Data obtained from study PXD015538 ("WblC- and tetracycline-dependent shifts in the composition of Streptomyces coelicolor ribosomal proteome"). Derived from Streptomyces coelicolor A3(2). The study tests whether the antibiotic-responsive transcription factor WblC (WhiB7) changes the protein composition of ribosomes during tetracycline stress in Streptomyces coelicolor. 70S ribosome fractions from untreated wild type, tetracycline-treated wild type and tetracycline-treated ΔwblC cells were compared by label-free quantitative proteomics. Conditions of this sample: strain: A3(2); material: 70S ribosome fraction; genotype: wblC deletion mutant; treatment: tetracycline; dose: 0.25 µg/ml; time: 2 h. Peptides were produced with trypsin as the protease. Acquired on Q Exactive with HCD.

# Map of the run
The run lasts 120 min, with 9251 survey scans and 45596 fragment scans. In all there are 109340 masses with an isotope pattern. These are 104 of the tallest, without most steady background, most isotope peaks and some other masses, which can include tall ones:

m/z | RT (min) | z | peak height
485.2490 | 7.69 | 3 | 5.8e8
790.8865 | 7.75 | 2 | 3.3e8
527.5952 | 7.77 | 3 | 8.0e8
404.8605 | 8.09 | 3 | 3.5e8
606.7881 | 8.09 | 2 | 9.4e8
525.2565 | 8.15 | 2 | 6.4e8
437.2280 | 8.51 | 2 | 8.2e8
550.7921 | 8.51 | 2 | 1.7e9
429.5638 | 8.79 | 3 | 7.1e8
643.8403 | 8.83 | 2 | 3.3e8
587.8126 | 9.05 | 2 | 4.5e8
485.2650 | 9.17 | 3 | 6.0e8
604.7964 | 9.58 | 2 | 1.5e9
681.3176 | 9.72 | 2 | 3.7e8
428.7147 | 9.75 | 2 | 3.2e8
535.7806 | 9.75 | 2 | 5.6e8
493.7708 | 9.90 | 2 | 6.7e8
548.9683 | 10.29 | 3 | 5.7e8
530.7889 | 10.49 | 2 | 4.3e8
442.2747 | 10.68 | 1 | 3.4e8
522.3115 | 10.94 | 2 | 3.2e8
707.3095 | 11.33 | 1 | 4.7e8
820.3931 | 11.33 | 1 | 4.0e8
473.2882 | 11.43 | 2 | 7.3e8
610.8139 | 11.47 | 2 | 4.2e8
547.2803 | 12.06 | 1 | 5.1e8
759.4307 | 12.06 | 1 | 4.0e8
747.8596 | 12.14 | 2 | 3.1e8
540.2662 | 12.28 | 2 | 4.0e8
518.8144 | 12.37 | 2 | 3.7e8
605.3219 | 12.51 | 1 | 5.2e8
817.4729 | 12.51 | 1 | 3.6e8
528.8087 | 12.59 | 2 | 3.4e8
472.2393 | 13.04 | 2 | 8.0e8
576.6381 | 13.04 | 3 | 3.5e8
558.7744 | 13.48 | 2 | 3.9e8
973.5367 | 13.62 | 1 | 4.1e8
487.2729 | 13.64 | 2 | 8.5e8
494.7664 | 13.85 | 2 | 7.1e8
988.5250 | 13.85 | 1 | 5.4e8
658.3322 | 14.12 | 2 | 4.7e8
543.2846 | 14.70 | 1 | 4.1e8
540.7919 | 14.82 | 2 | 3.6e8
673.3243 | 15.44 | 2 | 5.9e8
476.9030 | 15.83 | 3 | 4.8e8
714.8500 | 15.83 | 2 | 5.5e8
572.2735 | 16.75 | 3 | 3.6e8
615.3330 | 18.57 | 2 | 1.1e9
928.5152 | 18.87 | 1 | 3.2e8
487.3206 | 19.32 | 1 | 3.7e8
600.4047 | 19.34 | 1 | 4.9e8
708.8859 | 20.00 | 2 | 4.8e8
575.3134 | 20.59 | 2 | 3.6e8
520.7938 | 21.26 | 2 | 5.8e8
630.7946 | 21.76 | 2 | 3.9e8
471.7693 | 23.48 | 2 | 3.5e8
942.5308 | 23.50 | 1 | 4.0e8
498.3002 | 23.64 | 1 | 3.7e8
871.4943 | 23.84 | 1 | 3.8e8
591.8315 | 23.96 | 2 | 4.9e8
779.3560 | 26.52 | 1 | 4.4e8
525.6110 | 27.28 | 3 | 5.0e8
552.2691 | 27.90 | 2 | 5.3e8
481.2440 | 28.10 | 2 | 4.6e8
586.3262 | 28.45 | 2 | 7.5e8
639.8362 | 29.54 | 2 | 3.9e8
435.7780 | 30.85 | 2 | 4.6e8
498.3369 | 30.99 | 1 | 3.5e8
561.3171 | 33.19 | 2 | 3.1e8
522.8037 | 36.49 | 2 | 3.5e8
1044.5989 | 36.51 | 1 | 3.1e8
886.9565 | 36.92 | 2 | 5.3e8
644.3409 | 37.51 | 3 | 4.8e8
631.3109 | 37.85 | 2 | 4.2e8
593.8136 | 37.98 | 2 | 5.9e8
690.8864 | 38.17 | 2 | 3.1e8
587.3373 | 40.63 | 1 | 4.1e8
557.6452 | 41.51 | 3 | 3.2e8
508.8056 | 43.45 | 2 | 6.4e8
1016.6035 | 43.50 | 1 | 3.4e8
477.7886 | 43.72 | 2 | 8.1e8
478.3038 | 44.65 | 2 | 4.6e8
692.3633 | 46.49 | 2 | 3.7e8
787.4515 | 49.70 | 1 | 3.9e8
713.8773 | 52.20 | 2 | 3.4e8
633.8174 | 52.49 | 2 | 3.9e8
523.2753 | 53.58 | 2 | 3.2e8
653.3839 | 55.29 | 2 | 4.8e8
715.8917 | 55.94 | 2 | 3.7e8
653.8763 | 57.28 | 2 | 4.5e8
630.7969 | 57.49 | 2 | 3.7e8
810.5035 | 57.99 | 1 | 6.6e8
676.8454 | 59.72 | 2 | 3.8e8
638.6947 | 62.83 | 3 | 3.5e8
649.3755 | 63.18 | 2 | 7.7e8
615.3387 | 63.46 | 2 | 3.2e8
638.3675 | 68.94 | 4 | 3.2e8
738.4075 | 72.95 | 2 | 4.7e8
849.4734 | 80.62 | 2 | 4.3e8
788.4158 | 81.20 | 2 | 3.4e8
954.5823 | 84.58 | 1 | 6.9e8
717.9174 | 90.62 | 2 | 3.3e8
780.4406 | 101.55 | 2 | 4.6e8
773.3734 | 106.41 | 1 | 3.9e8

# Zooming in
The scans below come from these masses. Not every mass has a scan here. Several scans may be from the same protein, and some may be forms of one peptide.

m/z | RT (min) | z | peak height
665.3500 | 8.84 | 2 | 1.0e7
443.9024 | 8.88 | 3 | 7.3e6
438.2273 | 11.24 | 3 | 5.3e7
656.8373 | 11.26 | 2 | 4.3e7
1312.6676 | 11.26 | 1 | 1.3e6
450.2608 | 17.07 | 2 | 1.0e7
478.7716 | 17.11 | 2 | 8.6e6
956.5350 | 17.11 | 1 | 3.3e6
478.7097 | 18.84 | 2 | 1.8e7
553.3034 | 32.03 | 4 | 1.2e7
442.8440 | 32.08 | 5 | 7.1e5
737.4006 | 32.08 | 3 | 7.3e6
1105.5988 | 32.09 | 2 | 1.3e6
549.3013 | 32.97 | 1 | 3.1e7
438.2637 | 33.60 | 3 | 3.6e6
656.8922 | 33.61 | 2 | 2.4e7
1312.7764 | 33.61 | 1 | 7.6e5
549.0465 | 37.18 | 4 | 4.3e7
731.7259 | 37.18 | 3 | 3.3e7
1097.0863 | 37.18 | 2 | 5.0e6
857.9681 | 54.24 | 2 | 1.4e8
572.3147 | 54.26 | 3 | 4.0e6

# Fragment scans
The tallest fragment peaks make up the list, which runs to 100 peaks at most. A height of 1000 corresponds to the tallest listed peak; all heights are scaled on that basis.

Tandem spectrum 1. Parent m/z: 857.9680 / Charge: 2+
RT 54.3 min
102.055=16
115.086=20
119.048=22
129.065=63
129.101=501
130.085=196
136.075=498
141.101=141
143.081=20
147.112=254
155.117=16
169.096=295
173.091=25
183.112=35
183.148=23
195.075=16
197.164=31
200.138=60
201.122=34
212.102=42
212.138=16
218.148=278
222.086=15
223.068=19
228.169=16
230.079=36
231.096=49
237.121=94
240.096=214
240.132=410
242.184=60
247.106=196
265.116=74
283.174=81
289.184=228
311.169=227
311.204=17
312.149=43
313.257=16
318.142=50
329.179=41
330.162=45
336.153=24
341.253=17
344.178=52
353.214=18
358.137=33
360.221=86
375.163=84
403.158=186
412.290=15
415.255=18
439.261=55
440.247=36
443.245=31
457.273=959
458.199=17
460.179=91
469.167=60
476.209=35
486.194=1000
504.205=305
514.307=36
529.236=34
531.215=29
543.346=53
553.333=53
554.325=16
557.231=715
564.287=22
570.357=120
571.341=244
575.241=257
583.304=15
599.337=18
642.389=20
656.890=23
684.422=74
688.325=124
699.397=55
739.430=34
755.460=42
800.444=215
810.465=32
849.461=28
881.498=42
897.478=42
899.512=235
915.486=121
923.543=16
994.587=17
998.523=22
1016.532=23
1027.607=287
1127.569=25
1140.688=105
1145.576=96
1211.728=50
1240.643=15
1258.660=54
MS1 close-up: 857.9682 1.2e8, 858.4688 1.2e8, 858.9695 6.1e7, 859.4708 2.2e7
Top hit: [-17.0265]-QQYTAIKVTEIPAAAK [firm, 99%]
Source protein: Large ribosomal subunit protein bL21 (rplU, Q9L1I0)
Marked peaks:
  102.055 imm. E
  115.086 int(AA-28)
  129.101 y1-18
  130.085 y1-17
  136.075 imm. Y
  141.101 int(PA-28)
  143.081 int(AA)
  147.112 y1
  169.096 int(PA)
  173.091 int(TA)
  200.138 y2-18
  201.122 y2-17
  212.102 a2
  218.148 y2
  222.086 b2-18
  223.068 b2-17
  228.169 int(KV)
  231.096 int(TE)
  237.121 int(YT-28)
  240.096 b2
  240.132 int(PAA)
  242.184 int(IK)
  247.106 int(YT-18)
  265.116 int(YT)
  289.184 y3
  311.169 int(PAAA)
  318.142 int(YTA-18)
  330.162 int(VTE)
  336.153 int(YTA)
  341.253 int(IKV)
  344.178 int(TEI)
  353.214 int(IPAA)
  360.221 y4
  375.163 a3
  403.158 b3
  412.290 int(AIKV)
  440.247 y5-17
  443.245 int(VTEI)
  457.273 y5
  476.209 a4
  486.194 b4-18
  504.205 b4
  514.307 y10(2+)
  553.333 y6-17
  557.231 b5-18
  564.287 b10-18(2+)
  570.357 y6
  575.241 b5
  656.890 y13(2+)
  688.325 b6
  699.397 y7
  800.444 y8
  881.498 y9-18
  897.478 b8-18
  899.512 y9
  915.486 b8
  998.523 b9-18
  1016.532 b9
  1027.607 y10
  1127.569 b10-18
  1140.688 y11
  1145.576 b10
  1211.728 y12
  1240.643 b11-18
  1258.660 b11

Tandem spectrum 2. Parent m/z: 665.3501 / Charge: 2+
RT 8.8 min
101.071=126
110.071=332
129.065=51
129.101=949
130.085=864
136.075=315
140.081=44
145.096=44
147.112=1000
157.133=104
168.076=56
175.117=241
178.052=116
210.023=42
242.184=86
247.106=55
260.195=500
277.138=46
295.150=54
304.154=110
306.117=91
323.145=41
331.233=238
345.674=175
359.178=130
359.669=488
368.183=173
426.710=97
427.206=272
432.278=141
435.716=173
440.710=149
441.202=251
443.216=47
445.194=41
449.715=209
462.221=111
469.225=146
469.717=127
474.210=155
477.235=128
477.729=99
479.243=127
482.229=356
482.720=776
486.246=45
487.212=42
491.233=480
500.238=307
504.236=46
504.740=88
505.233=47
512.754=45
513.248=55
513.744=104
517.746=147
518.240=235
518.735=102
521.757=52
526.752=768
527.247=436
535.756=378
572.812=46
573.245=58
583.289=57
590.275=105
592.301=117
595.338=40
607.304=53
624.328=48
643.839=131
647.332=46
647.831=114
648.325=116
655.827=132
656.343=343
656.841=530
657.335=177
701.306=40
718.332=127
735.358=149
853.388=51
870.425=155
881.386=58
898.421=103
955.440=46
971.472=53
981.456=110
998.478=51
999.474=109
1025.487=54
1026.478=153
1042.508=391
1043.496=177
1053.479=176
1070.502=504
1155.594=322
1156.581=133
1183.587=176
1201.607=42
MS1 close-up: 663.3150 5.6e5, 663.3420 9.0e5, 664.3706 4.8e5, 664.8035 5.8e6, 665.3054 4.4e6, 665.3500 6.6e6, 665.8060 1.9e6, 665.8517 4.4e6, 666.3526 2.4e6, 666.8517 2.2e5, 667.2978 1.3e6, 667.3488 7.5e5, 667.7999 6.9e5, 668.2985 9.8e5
Top hit: QGHRQQYTAIK [firm, 99%]
Source protein: Large ribosomal subunit protein bL21 (rplU, Q9L1I0)
Marked peaks:
  101.071 a1
  110.071 imm. H
  129.101 y1-18
  130.085 y1-17
  136.075 imm. Y
  147.112 y1
  168.076 b2-18
  242.184 y2-18
  260.195 y2
  295.150 a3
  304.154 b5(2+)
  306.117 b3-17
  323.145 b3
  331.233 y3
  359.178 b6-18(2+)
  359.669 b6-17(2+)
  368.183 b6(2+)
  432.278 y4
  440.710 b7-18(2+)
  441.202 b7-17(2+)
  449.715 b7(2+)
  462.221 b4-17
  479.243 b4
  491.233 b8-18(2+)
  500.238 b8(2+)
  526.752 b9-18(2+)
  527.247 b9-17(2+)
  535.756 b9(2+)
  572.812 y9(2+)
  583.289 b10-18(2+)
  590.275 b5-17
  592.301 b10(2+)
  595.338 y5
  607.304 b5
  656.343 parent-18(2+)
  656.841 parent-17(2+)
  718.332 b6-17
  735.358 b6
  870.425 a7
  881.386 b7-17
  898.421 b7
  971.472 a8
  981.456 b8-18
  999.474 b8
  1042.508 a9
  1053.479 b9-17
  1070.502 b9
  1155.594 a10
  1183.587 b10

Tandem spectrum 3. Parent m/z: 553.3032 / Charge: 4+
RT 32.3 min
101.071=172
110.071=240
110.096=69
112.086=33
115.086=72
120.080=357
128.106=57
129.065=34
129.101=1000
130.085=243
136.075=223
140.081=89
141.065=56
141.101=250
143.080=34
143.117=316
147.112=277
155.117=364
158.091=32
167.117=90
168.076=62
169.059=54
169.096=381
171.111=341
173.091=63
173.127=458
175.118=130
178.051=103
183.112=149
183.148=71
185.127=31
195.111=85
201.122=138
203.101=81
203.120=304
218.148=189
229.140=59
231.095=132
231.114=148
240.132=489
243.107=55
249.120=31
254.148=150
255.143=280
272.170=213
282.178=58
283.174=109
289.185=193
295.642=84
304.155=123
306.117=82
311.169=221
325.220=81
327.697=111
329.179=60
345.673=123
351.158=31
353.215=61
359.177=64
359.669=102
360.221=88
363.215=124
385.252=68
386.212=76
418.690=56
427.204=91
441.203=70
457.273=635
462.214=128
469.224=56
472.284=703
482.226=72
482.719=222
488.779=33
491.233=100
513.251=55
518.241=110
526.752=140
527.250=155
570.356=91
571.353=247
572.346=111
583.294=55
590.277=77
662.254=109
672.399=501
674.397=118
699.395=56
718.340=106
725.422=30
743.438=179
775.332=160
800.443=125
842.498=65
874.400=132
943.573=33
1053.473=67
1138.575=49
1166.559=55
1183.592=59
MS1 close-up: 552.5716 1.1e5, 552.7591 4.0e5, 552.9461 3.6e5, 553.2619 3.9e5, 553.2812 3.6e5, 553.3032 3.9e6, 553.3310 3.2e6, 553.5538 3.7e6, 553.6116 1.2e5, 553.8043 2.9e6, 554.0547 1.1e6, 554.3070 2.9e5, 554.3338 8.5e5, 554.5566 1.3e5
Compared with scan 2, the neutral mass is about 880.50 Da heavier. The peaks in common include that scan's b5(2+), b10 and y1.
Top hit: QGHRQQYTAIKVTEIPAAAK [firm, 99%]
Source protein: Large ribosomal subunit protein bL21 (rplU, Q9L1I0)
Marked peaks:
  101.071 a1
  110.071 imm. H
  112.086 imm. R-17
  129.101 y1-18
  130.085 y1-17
  136.075 imm. Y
  147.112 y1
  158.091 a2
  168.076 b2-18
  169.059 b2-17
  201.122 y2-17
  218.148 y2
  229.140 y5(2+)
  240.132 int(PAA)
  282.178 int(IPA)
  289.185 y3
  295.642 b5-17(2+)
  304.155 b5(2+)
  306.117 b3-17
  311.169 int(PAAA)
  353.215 int(IPAA)
  359.177 b6-18(2+)
  359.669 b6-17(2+)
  360.221 y4
  441.203 b7-17(2+)
  457.273 y5
  462.214 b4-17
  491.233 b8-18(2+)
  526.752 b9-18(2+)
  527.250 b9-18(2+) 13C
  570.356 y6
  583.294 b10-18(2+)
  590.277 b5-17
  699.395 y7
  800.443 y8
  1053.473 b9-17
  1166.559 b10-17
  1183.592 b10

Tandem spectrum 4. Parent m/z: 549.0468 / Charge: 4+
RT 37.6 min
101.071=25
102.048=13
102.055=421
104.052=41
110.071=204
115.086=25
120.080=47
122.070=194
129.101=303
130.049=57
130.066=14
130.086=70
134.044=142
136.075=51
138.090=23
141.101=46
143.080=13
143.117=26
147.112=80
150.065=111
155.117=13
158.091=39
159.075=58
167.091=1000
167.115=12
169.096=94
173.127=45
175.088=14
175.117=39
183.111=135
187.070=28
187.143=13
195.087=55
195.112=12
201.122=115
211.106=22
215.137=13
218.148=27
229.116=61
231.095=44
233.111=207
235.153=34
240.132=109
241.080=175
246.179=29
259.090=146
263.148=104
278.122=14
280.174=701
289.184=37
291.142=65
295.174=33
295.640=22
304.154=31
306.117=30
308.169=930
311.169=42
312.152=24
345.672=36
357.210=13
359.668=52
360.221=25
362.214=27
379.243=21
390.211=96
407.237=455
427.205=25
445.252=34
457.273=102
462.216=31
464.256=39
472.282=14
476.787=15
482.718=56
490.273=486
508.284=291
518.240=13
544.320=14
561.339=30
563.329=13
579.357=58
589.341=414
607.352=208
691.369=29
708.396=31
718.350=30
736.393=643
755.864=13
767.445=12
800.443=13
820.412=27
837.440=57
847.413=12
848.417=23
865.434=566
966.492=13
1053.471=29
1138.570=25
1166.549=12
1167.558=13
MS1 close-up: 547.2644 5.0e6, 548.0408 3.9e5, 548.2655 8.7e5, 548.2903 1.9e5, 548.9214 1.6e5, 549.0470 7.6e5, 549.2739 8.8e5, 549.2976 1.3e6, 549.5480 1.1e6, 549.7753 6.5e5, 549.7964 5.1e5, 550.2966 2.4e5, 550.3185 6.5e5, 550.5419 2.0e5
Compared with scan 3, the neutral mass is about 17.03 Da lighter. The peaks in common include that scan's y1, y2, y3, y4, y5 and y8. Shifted by that mass, divided by the ion's charge: that scan's b5(2+) to 295.640, b10 to 1166.549.
Top hit: [-17.0265]-QGHRQQYTAIKVTEIPAAAK [good, 90%]
Source protein: Large ribosomal subunit protein bL21 (rplU, Q9L1I0)
Marked peaks:
  101.071 imm. Q
  102.055 imm. E
  110.071 imm. H
  129.101 y1-18
  130.086 y1-17
  136.075 imm. Y
  147.112 y1
  201.122 y2-17
  218.148 y2
  278.122 a3
  289.184 y3
  295.640 b5(2+)
  306.117 b3
  359.668 b6(2+)
  360.221 y4
  457.273 y5
  462.216 b4
  482.718 b8-18(2+)
  518.240 b9-18(2+)
  800.443 y8
  1053.471 b9
  1138.570 a10
  1166.549 b10
  1167.558 b10 13C

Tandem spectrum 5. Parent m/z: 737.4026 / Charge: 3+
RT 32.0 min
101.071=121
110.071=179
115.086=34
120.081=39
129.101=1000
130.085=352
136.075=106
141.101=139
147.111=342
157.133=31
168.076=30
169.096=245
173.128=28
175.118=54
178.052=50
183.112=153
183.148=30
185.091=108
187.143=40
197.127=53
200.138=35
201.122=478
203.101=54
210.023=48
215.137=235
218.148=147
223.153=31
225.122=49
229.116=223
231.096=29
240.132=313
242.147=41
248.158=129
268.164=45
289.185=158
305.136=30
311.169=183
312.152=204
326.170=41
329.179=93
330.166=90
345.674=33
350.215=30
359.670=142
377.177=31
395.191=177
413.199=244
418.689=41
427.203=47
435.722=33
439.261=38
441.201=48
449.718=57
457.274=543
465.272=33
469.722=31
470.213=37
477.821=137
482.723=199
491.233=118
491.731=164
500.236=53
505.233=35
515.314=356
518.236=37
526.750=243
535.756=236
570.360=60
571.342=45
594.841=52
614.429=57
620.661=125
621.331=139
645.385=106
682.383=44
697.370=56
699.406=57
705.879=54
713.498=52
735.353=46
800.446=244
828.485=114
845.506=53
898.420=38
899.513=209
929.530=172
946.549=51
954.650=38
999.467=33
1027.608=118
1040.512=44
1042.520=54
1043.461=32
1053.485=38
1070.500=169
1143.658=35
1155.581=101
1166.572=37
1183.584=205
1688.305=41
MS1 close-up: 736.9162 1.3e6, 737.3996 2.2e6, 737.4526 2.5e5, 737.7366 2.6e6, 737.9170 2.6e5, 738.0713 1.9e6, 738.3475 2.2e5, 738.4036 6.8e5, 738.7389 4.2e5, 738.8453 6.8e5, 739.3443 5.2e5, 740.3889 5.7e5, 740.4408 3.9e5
The same neutral mass as scan 3, at another charge and at about the same time. Recurring here: that scan's b10, y1, y2, y3, y5, y6, y7 and y8.
Top hit: QGHRQQYTAIKVTEIPAAAK [firm, 99%]
Source protein: Large ribosomal subunit protein bL21 (rplU, Q9L1I0)
Marked peaks:
  101.071 a1
  110.071 imm. H
  129.101 y1-18
  130.085 y1-17
  136.075 imm. Y
  141.101 int(PA-28)
  147.111 y1
  168.076 b2-18
  169.096 int(PA)
  200.138 y2-18
  201.122 y2-17
  203.101 int(TE-28)
  218.148 y2
  231.096 int(TE)
  240.132 int(PAA)
  289.185 y3
  305.136 b3-18
  311.169 int(PAAA)
  359.670 b6-17(2+)
  441.201 b7-17(2+)
  449.718 b7(2+)
  457.274 y5
  491.233 b8-18(2+)
  491.731 b8-17(2+)
  500.236 b8(2+)
  526.750 b9-18(2+)
  535.756 b9(2+)
  570.360 y6
  697.370 b12-17(2+)
  699.406 y7
  705.879 b12(2+)
  735.353 b6
  800.446 y8
  898.420 b7
  899.513 y9
  999.467 b8
  1027.608 y10
  1053.485 b9-17
  1070.500 b9
  1166.572 b10-17
  1183.584 b10
Likely also present: DLTTITGQKPAVTK/2 at m/z 736.92, with b2 229.116, y2 248.158, b3 330.166, y5 515.314, y8 828.485, y9 929.530, y11 1143.658

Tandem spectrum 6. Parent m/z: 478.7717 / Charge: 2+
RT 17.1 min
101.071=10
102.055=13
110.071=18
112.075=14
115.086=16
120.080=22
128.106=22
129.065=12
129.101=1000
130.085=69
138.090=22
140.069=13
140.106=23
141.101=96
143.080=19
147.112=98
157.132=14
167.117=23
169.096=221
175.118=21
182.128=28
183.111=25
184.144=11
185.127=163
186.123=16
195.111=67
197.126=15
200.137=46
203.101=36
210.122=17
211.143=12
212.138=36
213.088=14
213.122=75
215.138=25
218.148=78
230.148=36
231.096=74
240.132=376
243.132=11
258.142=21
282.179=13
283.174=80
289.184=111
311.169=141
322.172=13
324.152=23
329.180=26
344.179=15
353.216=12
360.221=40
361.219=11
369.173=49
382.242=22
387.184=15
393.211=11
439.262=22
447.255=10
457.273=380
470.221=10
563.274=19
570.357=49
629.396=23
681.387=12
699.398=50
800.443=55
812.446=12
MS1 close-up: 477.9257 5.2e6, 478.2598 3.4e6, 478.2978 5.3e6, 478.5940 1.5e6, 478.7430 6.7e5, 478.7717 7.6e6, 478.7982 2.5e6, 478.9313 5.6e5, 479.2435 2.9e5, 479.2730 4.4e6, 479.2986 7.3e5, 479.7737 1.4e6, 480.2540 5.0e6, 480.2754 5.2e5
Against scan 3, the neutral mass is about 1253.65 Da lighter. Shared peaks include scan 3's y1, y2, y3, y4, y5, y6, y7 and y8.
Top hit: [+57.0215]-VTEIPAAAK [good, 90%]
Source protein: Large ribosomal subunit protein bL21 (rplU, Q9L1I0)
Marked peaks:
  102.055 imm. E
  115.086 int(AA-28)
  129.101 a1
  130.085 y1-17
  141.101 int(PA-28)
  143.080 int(AA)
  147.112 y1
  169.096 int(PA)
  200.137 y2-18
  203.101 int(TE-28)
  211.143 int(IP)
  215.138 int(EI-28)
  218.148 y2
  230.148 a2
  231.096 int(TE)
  240.132 b2-18
  243.132 int(EI)
  258.142 b2
  282.179 int(IPA)
  289.184 y3
  311.169 int(PAAA)
  344.179 int(TEI)
  353.216 int(IPAA)
  360.221 y4
  369.173 b3-18
  387.184 b3
  457.273 y5
  570.357 y6
  681.387 y7-18
  699.398 y7
  800.443 y8

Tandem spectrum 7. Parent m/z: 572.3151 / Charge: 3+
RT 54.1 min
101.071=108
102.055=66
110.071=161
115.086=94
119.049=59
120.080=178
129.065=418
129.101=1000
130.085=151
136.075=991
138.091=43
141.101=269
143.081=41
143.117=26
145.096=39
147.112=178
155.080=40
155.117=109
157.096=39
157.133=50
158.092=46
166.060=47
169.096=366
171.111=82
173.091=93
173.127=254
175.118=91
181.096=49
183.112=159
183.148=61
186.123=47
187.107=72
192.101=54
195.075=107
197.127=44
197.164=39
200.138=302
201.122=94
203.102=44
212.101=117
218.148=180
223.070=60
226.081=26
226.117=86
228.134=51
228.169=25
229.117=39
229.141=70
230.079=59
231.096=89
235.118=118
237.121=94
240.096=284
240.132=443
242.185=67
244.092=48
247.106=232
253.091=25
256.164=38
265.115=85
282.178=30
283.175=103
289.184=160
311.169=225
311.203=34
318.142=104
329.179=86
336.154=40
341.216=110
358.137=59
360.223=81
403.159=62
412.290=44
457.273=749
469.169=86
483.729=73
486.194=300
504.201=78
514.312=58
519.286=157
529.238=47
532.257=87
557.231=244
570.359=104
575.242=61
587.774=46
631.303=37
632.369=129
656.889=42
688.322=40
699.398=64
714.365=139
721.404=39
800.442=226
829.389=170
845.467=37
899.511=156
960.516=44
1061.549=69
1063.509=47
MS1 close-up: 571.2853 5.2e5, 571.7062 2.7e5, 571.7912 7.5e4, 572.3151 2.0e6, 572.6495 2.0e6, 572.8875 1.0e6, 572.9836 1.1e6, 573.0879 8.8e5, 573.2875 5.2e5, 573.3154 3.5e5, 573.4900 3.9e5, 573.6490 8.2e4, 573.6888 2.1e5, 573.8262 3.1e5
Same neutral mass as scan 1, at another charge and at about the same time. The peaks in common include that scan's y4, y5, y6, y7, y8, y9, y10(2+) and y13(2+).
Top hit: [-17.0265]-QQYTAIKVTEIPAAAK [firm, 99%]
Source protein: Large ribosomal subunit protein bL21 (rplU, Q9L1I0)
Marked peaks:
  101.071 imm. Q
  102.055 imm. E
  129.101 y1-18
  130.085 y1-17
  136.075 imm. Y
  145.096 y3(2+)
  147.112 y1
  200.138 y2-18
  201.122 y2-17
  212.101 a2
  218.148 y2
  223.070 b2-17
  229.141 y5(2+)
  240.096 b2
  240.132 int(PAA)
  282.178 int(IPA)
  289.184 y3
  311.169 int(PAAA)
  318.142 int(YTA-18)
  336.154 int(YTA)
  360.223 y4
  403.159 b3
  412.290 int(AIKV)
  457.273 y5
  486.194 b4-18
  504.201 b4
  514.312 y10(2+)
  557.231 b5-18
  570.359 y6
  575.242 b5
  656.889 y13(2+)
  688.322 b6
  699.398 y7
  800.442 y8
  899.511 y9

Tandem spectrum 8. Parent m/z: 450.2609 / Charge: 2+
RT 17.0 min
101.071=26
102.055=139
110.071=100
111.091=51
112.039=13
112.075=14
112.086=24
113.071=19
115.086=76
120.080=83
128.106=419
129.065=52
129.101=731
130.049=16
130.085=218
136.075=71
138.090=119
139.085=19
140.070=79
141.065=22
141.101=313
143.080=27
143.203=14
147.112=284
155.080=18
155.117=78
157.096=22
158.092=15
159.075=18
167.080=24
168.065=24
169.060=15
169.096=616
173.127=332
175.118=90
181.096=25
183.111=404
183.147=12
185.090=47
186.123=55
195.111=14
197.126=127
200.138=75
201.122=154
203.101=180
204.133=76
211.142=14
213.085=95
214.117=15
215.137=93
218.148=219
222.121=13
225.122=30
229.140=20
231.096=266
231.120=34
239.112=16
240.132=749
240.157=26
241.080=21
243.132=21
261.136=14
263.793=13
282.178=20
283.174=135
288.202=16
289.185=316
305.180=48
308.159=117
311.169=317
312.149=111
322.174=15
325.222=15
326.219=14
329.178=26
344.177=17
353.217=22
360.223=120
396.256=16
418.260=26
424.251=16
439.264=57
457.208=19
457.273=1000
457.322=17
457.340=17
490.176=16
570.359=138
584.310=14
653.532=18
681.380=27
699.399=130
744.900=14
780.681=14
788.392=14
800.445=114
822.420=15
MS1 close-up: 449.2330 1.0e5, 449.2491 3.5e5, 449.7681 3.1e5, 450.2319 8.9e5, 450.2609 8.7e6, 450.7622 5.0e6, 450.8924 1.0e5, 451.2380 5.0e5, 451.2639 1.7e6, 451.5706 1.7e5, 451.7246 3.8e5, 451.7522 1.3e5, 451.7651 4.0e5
Against scan 6, the neutral mass is about 57.02 Da lighter. Shared peaks include that scan's y1, y2, y3, y4, y5, y6, y7 and y8. Moved by the same mass: scan 6's b2 to 201.122.
Top hit: VTEIPAAAK [firm, 99%]
Source protein: Large ribosomal subunit protein bL21 (rplU, Q9L1I0)
Marked peaks:
  102.055 imm. E
  129.101 y1-18
  130.085 y1-17
  147.112 y1
  173.127 a2
  183.111 b2-18
  200.138 y2-18
  201.122 b2
  214.117 int(AAA)
  218.148 y2
  229.140 y5(2+)
  240.132 int(PAA)
  282.178 int(IPA)
  289.185 y3
  311.169 int(PAAA)
  344.177 int(TEI)
  353.217 int(IPAA)
  360.223 y4
  457.273 y5
  570.359 y6
  699.399 y7
  800.445 y8

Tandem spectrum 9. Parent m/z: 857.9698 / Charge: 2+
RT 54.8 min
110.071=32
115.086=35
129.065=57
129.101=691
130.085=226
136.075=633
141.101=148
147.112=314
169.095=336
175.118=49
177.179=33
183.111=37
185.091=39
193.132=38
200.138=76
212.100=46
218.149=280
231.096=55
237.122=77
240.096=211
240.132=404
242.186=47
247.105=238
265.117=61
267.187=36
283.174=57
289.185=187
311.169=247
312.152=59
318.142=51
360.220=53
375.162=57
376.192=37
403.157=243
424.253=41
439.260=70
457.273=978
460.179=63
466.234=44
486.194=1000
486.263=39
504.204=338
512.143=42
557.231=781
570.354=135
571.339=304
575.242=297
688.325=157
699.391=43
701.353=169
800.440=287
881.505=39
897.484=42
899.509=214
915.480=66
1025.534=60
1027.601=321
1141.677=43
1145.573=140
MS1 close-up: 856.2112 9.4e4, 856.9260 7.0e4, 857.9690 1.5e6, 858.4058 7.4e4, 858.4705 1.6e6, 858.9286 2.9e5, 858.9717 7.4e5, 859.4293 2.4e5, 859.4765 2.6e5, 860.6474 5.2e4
The same neutral mass as scan 7, in a different charge state. Shared peaks include that scan's y2, y3, y4, y5, y6, y7, y8 and y9.
Top hit: [-17.0265]-QQYTAIKVTEIPAAAK [firm, 99%]
Source protein: Large ribosomal subunit protein bL21 (rplU, Q9L1I0)
Marked peaks:
  129.101 y1-18
  130.085 y1-17
  136.075 imm. Y
  141.101 int(PA-28)
  147.112 y1
  169.095 int(PA)
  200.138 y2-18
  212.100 a2
  218.149 y2
  231.096 int(TE)
  237.122 int(YT-28)
  240.096 b2
  240.132 int(PAA)
  242.186 int(IK)
  247.105 int(YT-18)
  265.117 int(YT)
  289.185 y3
  311.169 int(PAAA)
  360.220 y4
  375.162 a3
  403.157 b3
  457.273 y5
  486.194 b4-18
  504.204 b4
  557.231 b5-18
  570.354 y6
  575.242 b5
  688.325 b6
  699.391 y7
  800.440 y8
  881.505 y9-18
  897.484 b8-18
  899.509 y9
  915.480 b8
  1027.601 y10
  1145.573 b10

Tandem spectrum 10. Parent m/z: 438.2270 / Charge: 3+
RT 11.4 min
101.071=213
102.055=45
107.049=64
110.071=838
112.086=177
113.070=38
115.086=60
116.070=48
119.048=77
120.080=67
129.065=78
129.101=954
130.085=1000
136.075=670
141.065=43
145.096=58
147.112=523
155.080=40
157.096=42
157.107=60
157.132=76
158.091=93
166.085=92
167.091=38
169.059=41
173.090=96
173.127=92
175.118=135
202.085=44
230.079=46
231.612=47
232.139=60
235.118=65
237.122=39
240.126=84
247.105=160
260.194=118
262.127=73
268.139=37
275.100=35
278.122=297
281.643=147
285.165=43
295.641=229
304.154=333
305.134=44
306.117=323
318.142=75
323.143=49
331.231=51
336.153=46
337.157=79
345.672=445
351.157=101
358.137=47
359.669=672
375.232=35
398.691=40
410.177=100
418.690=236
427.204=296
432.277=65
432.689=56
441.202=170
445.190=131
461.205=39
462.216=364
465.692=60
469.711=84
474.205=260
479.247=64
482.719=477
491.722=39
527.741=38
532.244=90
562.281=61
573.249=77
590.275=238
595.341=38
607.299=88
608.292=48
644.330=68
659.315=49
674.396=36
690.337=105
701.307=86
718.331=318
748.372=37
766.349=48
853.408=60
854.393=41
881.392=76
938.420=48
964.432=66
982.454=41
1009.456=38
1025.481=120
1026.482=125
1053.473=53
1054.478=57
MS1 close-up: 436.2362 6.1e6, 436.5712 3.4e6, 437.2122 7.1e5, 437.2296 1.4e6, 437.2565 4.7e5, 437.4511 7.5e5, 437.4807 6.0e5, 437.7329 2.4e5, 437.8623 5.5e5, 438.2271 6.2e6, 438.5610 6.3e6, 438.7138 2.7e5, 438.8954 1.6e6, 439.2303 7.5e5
Against scan 2, the neutral mass is about 17.03 Da lighter. The peaks in common include scan 2's y1, y2, y3, y4 and y5. Moved by the same mass, divided by the ion's charge: scan 2's b3 to 306.117, b4 to 462.216, b5 to 590.275, b5(2+) to 295.641, b6 to 718.331.
Top hit: [-17.0265]-QGHRQQYTAIK [firm, 99%]
Source protein: Large ribosomal subunit protein bL21 (rplU, Q9L1I0)
Marked peaks:
  101.071 imm. Q
  110.071 imm. H
  112.086 imm. R-17
  129.101 y1-18
  130.085 y1-17
  136.075 imm. Y
  141.065 a2
  145.096 int(TA-28)
  147.112 y1
  155.080 int(TA-18)
  169.059 b2
  173.090 int(TA)
  231.612 b4(2+)
  260.194 y2
  278.122 a3
  285.165 int(RQ)
  295.641 b5(2+)
  306.117 b3
  318.142 int(YTA-18)
  331.231 y3
  336.153 int(YTA)
  351.157 b6-17(2+)
  359.669 b6(2+)
  432.277 y4
  432.689 b7-17(2+)
  441.202 b7(2+)
  445.190 b4-17
  462.216 b4
  479.247 int(GHRQ)
  482.719 b8-18(2+)
  491.722 b8(2+)
  562.281 a5
  573.249 b5-17
  590.275 b5
  595.341 y5
  690.337 a6
  701.307 b6-17
  718.331 b6
  881.392 b7
  964.432 b8-18
  1025.481 a9
  1026.482 a9 13C
  1053.473 b9
  1054.478 b9 13C

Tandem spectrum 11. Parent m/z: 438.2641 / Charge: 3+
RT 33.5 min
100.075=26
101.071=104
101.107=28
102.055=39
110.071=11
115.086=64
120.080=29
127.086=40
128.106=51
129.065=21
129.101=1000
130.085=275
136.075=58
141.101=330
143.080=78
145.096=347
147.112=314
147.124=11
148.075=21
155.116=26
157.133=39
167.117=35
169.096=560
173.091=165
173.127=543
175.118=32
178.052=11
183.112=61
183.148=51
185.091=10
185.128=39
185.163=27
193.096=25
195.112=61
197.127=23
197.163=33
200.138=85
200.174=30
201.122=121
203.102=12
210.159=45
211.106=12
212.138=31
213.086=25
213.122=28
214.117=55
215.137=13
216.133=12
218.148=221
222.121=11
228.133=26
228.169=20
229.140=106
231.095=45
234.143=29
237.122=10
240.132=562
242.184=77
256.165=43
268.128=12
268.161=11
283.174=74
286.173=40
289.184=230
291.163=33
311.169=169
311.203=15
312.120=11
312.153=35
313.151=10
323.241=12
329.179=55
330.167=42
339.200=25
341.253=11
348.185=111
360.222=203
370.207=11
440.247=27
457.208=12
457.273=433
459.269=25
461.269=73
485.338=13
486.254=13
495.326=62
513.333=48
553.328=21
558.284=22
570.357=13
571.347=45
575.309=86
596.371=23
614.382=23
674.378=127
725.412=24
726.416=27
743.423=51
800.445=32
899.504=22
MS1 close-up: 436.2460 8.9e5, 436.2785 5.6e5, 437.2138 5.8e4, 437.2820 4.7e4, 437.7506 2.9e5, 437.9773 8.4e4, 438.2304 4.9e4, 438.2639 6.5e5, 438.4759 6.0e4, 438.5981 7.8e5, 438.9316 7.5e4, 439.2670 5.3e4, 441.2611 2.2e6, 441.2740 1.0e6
Relative to scan 6, this peptide measures about 356.24 Da heavier. The peaks in common include that scan's y1, y2, y3, y4, y5, y6 and y8. Shifted by that mass: scan 6's b2 to 614.382 (b6 here), b3 to 743.423 (b7 here).
Top hit: TAIKVTEIPAAAK [firm, 99%]
Source protein: Large ribosomal subunit protein bL21 (rplU, Q9L1I0)
Marked peaks:
  101.107 imm. K
  102.055 imm. E
  129.101 y1-18
  130.085 y1-17
  145.096 y3(2+)
  147.112 y1
  173.091 b2
  200.138 y2-18
  201.122 y2-17
  214.117 int(AAA)
  218.148 y2
  229.140 y5(2+)
  240.132 int(PAA)
  268.161 b3-18
  286.173 b3
  289.184 y3
  311.169 int(PAAA)
  341.253 int(IKV)
  360.222 y4
  440.247 y5-17
  457.273 y5
  485.338 a5
  495.326 b5-18
  513.333 b5
  553.328 y6-17
  570.357 y6
  596.371 b6-18
  614.382 b6
  725.412 b7-18
  743.423 b7
  800.445 y8
  899.504 y9

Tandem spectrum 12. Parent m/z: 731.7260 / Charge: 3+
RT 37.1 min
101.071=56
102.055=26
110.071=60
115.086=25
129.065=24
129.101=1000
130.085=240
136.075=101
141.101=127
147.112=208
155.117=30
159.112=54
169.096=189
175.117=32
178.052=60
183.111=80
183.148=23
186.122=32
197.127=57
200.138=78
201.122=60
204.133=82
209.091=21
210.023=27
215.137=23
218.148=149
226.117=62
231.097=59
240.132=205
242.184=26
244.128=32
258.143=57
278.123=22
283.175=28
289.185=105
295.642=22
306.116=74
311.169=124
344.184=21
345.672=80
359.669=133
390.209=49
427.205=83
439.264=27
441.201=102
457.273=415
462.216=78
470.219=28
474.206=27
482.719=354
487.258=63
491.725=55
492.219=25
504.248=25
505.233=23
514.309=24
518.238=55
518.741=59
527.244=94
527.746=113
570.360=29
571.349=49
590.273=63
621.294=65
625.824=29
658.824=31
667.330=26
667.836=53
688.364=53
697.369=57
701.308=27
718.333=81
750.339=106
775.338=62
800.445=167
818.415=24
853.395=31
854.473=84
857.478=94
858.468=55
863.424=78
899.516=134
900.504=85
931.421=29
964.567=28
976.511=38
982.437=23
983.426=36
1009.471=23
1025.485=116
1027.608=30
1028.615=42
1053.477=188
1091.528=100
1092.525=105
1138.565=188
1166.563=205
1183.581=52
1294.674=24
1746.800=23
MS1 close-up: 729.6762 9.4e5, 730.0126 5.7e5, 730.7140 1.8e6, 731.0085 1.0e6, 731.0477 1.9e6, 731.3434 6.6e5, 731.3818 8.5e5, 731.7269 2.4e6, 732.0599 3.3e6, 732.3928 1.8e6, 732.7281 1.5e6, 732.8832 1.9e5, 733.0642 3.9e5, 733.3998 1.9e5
Same neutral mass as scan 4, at another charge. The peaks in common include that scan's b6(2+), b9, b10, y1, y2, y3, y5 and y8.
Top hit: [-17.0265]-QGHRQQYTAIKVTEIPAAAK [firm, 99%]
Source protein: Large ribosomal subunit protein bL21 (rplU, Q9L1I0)
Marked peaks:
  101.071 imm. Q
  102.055 imm. E
  110.071 imm. H
  129.101 y1-18
  130.085 y1-17
  136.075 imm. Y
  141.101 int(PA-28)
  147.112 y1
  169.096 int(PA)
  200.138 y2-18
  201.122 y2-17
  218.148 y2
  231.097 int(TE)
  240.132 int(PAA)
  242.184 int(IK)
  278.123 a3
  289.185 y3
  295.642 b5(2+)
  306.116 b3
  311.169 int(PAAA)
  359.669 b6(2+)
  441.201 b7(2+)
  457.273 y5
  462.216 b4
  482.719 b8-18(2+)
  491.725 b8(2+)
  514.309 y10(2+)
  518.238 b9-18(2+)
  518.741 b9-18(2+) 13C
  527.244 b9(2+)
  527.746 b9(2+) 13C
  570.360 y6
  590.273 b5
  688.364 b12-18(2+)
  697.369 b12(2+)
  701.308 b6-17
  718.333 b6
  800.445 y8
  857.478 y16-18(2+)
  899.516 y9
  982.437 b8
  1025.485 a9
  1027.608 y10
  1053.477 b9
  1138.565 a10
  1166.563 b10

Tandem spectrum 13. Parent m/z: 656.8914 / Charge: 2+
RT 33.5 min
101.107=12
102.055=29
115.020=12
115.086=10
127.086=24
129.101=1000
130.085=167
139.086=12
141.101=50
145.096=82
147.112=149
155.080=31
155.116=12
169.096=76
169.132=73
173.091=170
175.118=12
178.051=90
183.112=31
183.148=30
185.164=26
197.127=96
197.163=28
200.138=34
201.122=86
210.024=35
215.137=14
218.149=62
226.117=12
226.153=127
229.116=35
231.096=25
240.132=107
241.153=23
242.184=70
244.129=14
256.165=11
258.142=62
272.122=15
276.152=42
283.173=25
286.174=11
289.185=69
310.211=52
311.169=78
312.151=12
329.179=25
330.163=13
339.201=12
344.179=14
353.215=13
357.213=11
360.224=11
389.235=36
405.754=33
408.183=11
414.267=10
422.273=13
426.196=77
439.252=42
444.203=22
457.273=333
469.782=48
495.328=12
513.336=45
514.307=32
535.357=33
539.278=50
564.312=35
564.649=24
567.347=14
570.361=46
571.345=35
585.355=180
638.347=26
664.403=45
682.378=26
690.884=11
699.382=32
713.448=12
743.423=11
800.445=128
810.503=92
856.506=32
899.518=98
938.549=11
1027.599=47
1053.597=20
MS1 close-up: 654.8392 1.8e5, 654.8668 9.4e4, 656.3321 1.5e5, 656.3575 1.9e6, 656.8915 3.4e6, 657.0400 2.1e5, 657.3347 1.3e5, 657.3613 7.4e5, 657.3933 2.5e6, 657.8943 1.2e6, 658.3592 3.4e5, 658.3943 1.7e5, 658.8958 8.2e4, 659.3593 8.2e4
Same neutral mass as scan 11, at another charge and at about the same time. Shared peaks include scan 11's y1, y2, y3, y4, y5, y6, y8 and y9.
Top hit: TAIKVTEIPAAAK [firm, 99%]
Source protein: Large ribosomal subunit protein bL21 (rplU, Q9L1I0)
Marked peaks:
  101.107 imm. K
  102.055 imm. E
  129.101 y1-18
  130.085 y1-17
  145.096 a2
  147.112 y1
  155.080 b2-18
  173.091 b2
  200.138 y2-18
  201.122 y2-17
  218.149 y2
  240.132 int(PAA)
  286.174 b3
  289.185 y3
  311.169 int(PAAA)
  312.151 int(VTE-18)
  330.163 int(VTE)
  344.179 int(TEI)
  353.215 int(IPAA)
  360.224 y4
  414.267 b4
  457.273 y5
  495.328 b5-18
  513.336 b5
  514.307 y10(2+)
  570.361 y6
  682.378 y7-17
  743.423 b7
  800.445 y8
  856.506 b8
  899.518 y9
  1027.599 y10

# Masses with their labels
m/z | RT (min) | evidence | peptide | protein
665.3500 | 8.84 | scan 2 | QGHRQQYTAIK | rplU
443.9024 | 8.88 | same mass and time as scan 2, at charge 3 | QGHRQQYTAIK | rplU
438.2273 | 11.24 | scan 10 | [-17.0265]-QGHRQQYTAIK | rplU
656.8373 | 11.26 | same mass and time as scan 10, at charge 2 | [-17.0265]-QGHRQQYTAIK | rplU
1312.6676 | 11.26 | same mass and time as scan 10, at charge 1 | [-17.0265]-QGHRQQYTAIK | rplU
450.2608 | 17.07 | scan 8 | VTEIPAAAK | rplU
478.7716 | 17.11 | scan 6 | [+57.0215]-VTEIPAAAK | rplU
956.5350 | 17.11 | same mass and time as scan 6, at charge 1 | [+57.0215]-VTEIPAAAK | rplU
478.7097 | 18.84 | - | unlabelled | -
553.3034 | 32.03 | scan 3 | QGHRQQYTAIKVTEIPAAAK | rplU
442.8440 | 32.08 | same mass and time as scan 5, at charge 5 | QGHRQQYTAIKVTEIPAAAK | rplU
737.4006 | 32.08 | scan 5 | QGHRQQYTAIKVTEIPAAAK | rplU
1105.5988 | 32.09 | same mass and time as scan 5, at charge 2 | QGHRQQYTAIKVTEIPAAAK | rplU
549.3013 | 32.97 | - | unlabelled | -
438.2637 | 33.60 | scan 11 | TAIKVTEIPAAAK | rplU
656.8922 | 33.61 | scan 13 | TAIKVTEIPAAAK | rplU
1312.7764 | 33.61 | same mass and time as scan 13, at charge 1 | TAIKVTEIPAAAK | rplU
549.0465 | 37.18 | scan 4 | [-17.0265]-QGHRQQYTAIKVTEIPAAAK | rplU
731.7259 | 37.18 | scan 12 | [-17.0265]-QGHRQQYTAIKVTEIPAAAK | rplU
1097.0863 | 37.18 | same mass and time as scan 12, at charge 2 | [-17.0265]-QGHRQQYTAIKVTEIPAAAK | rplU
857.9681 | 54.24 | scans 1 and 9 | [-17.0265]-QQYTAIKVTEIPAAAK | rplU
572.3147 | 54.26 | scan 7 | [-17.0265]-QQYTAIKVTEIPAAAK | rplU

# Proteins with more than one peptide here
- Scans 1, 2, 3, 4, 5, 6, 7, 8, 9, 10, 11, 12 and 13: 5 peptides of Large ribosomal subunit protein bL21 (rplU, Q9L1I0). These scans cover residues 87-106 of its 106 residues.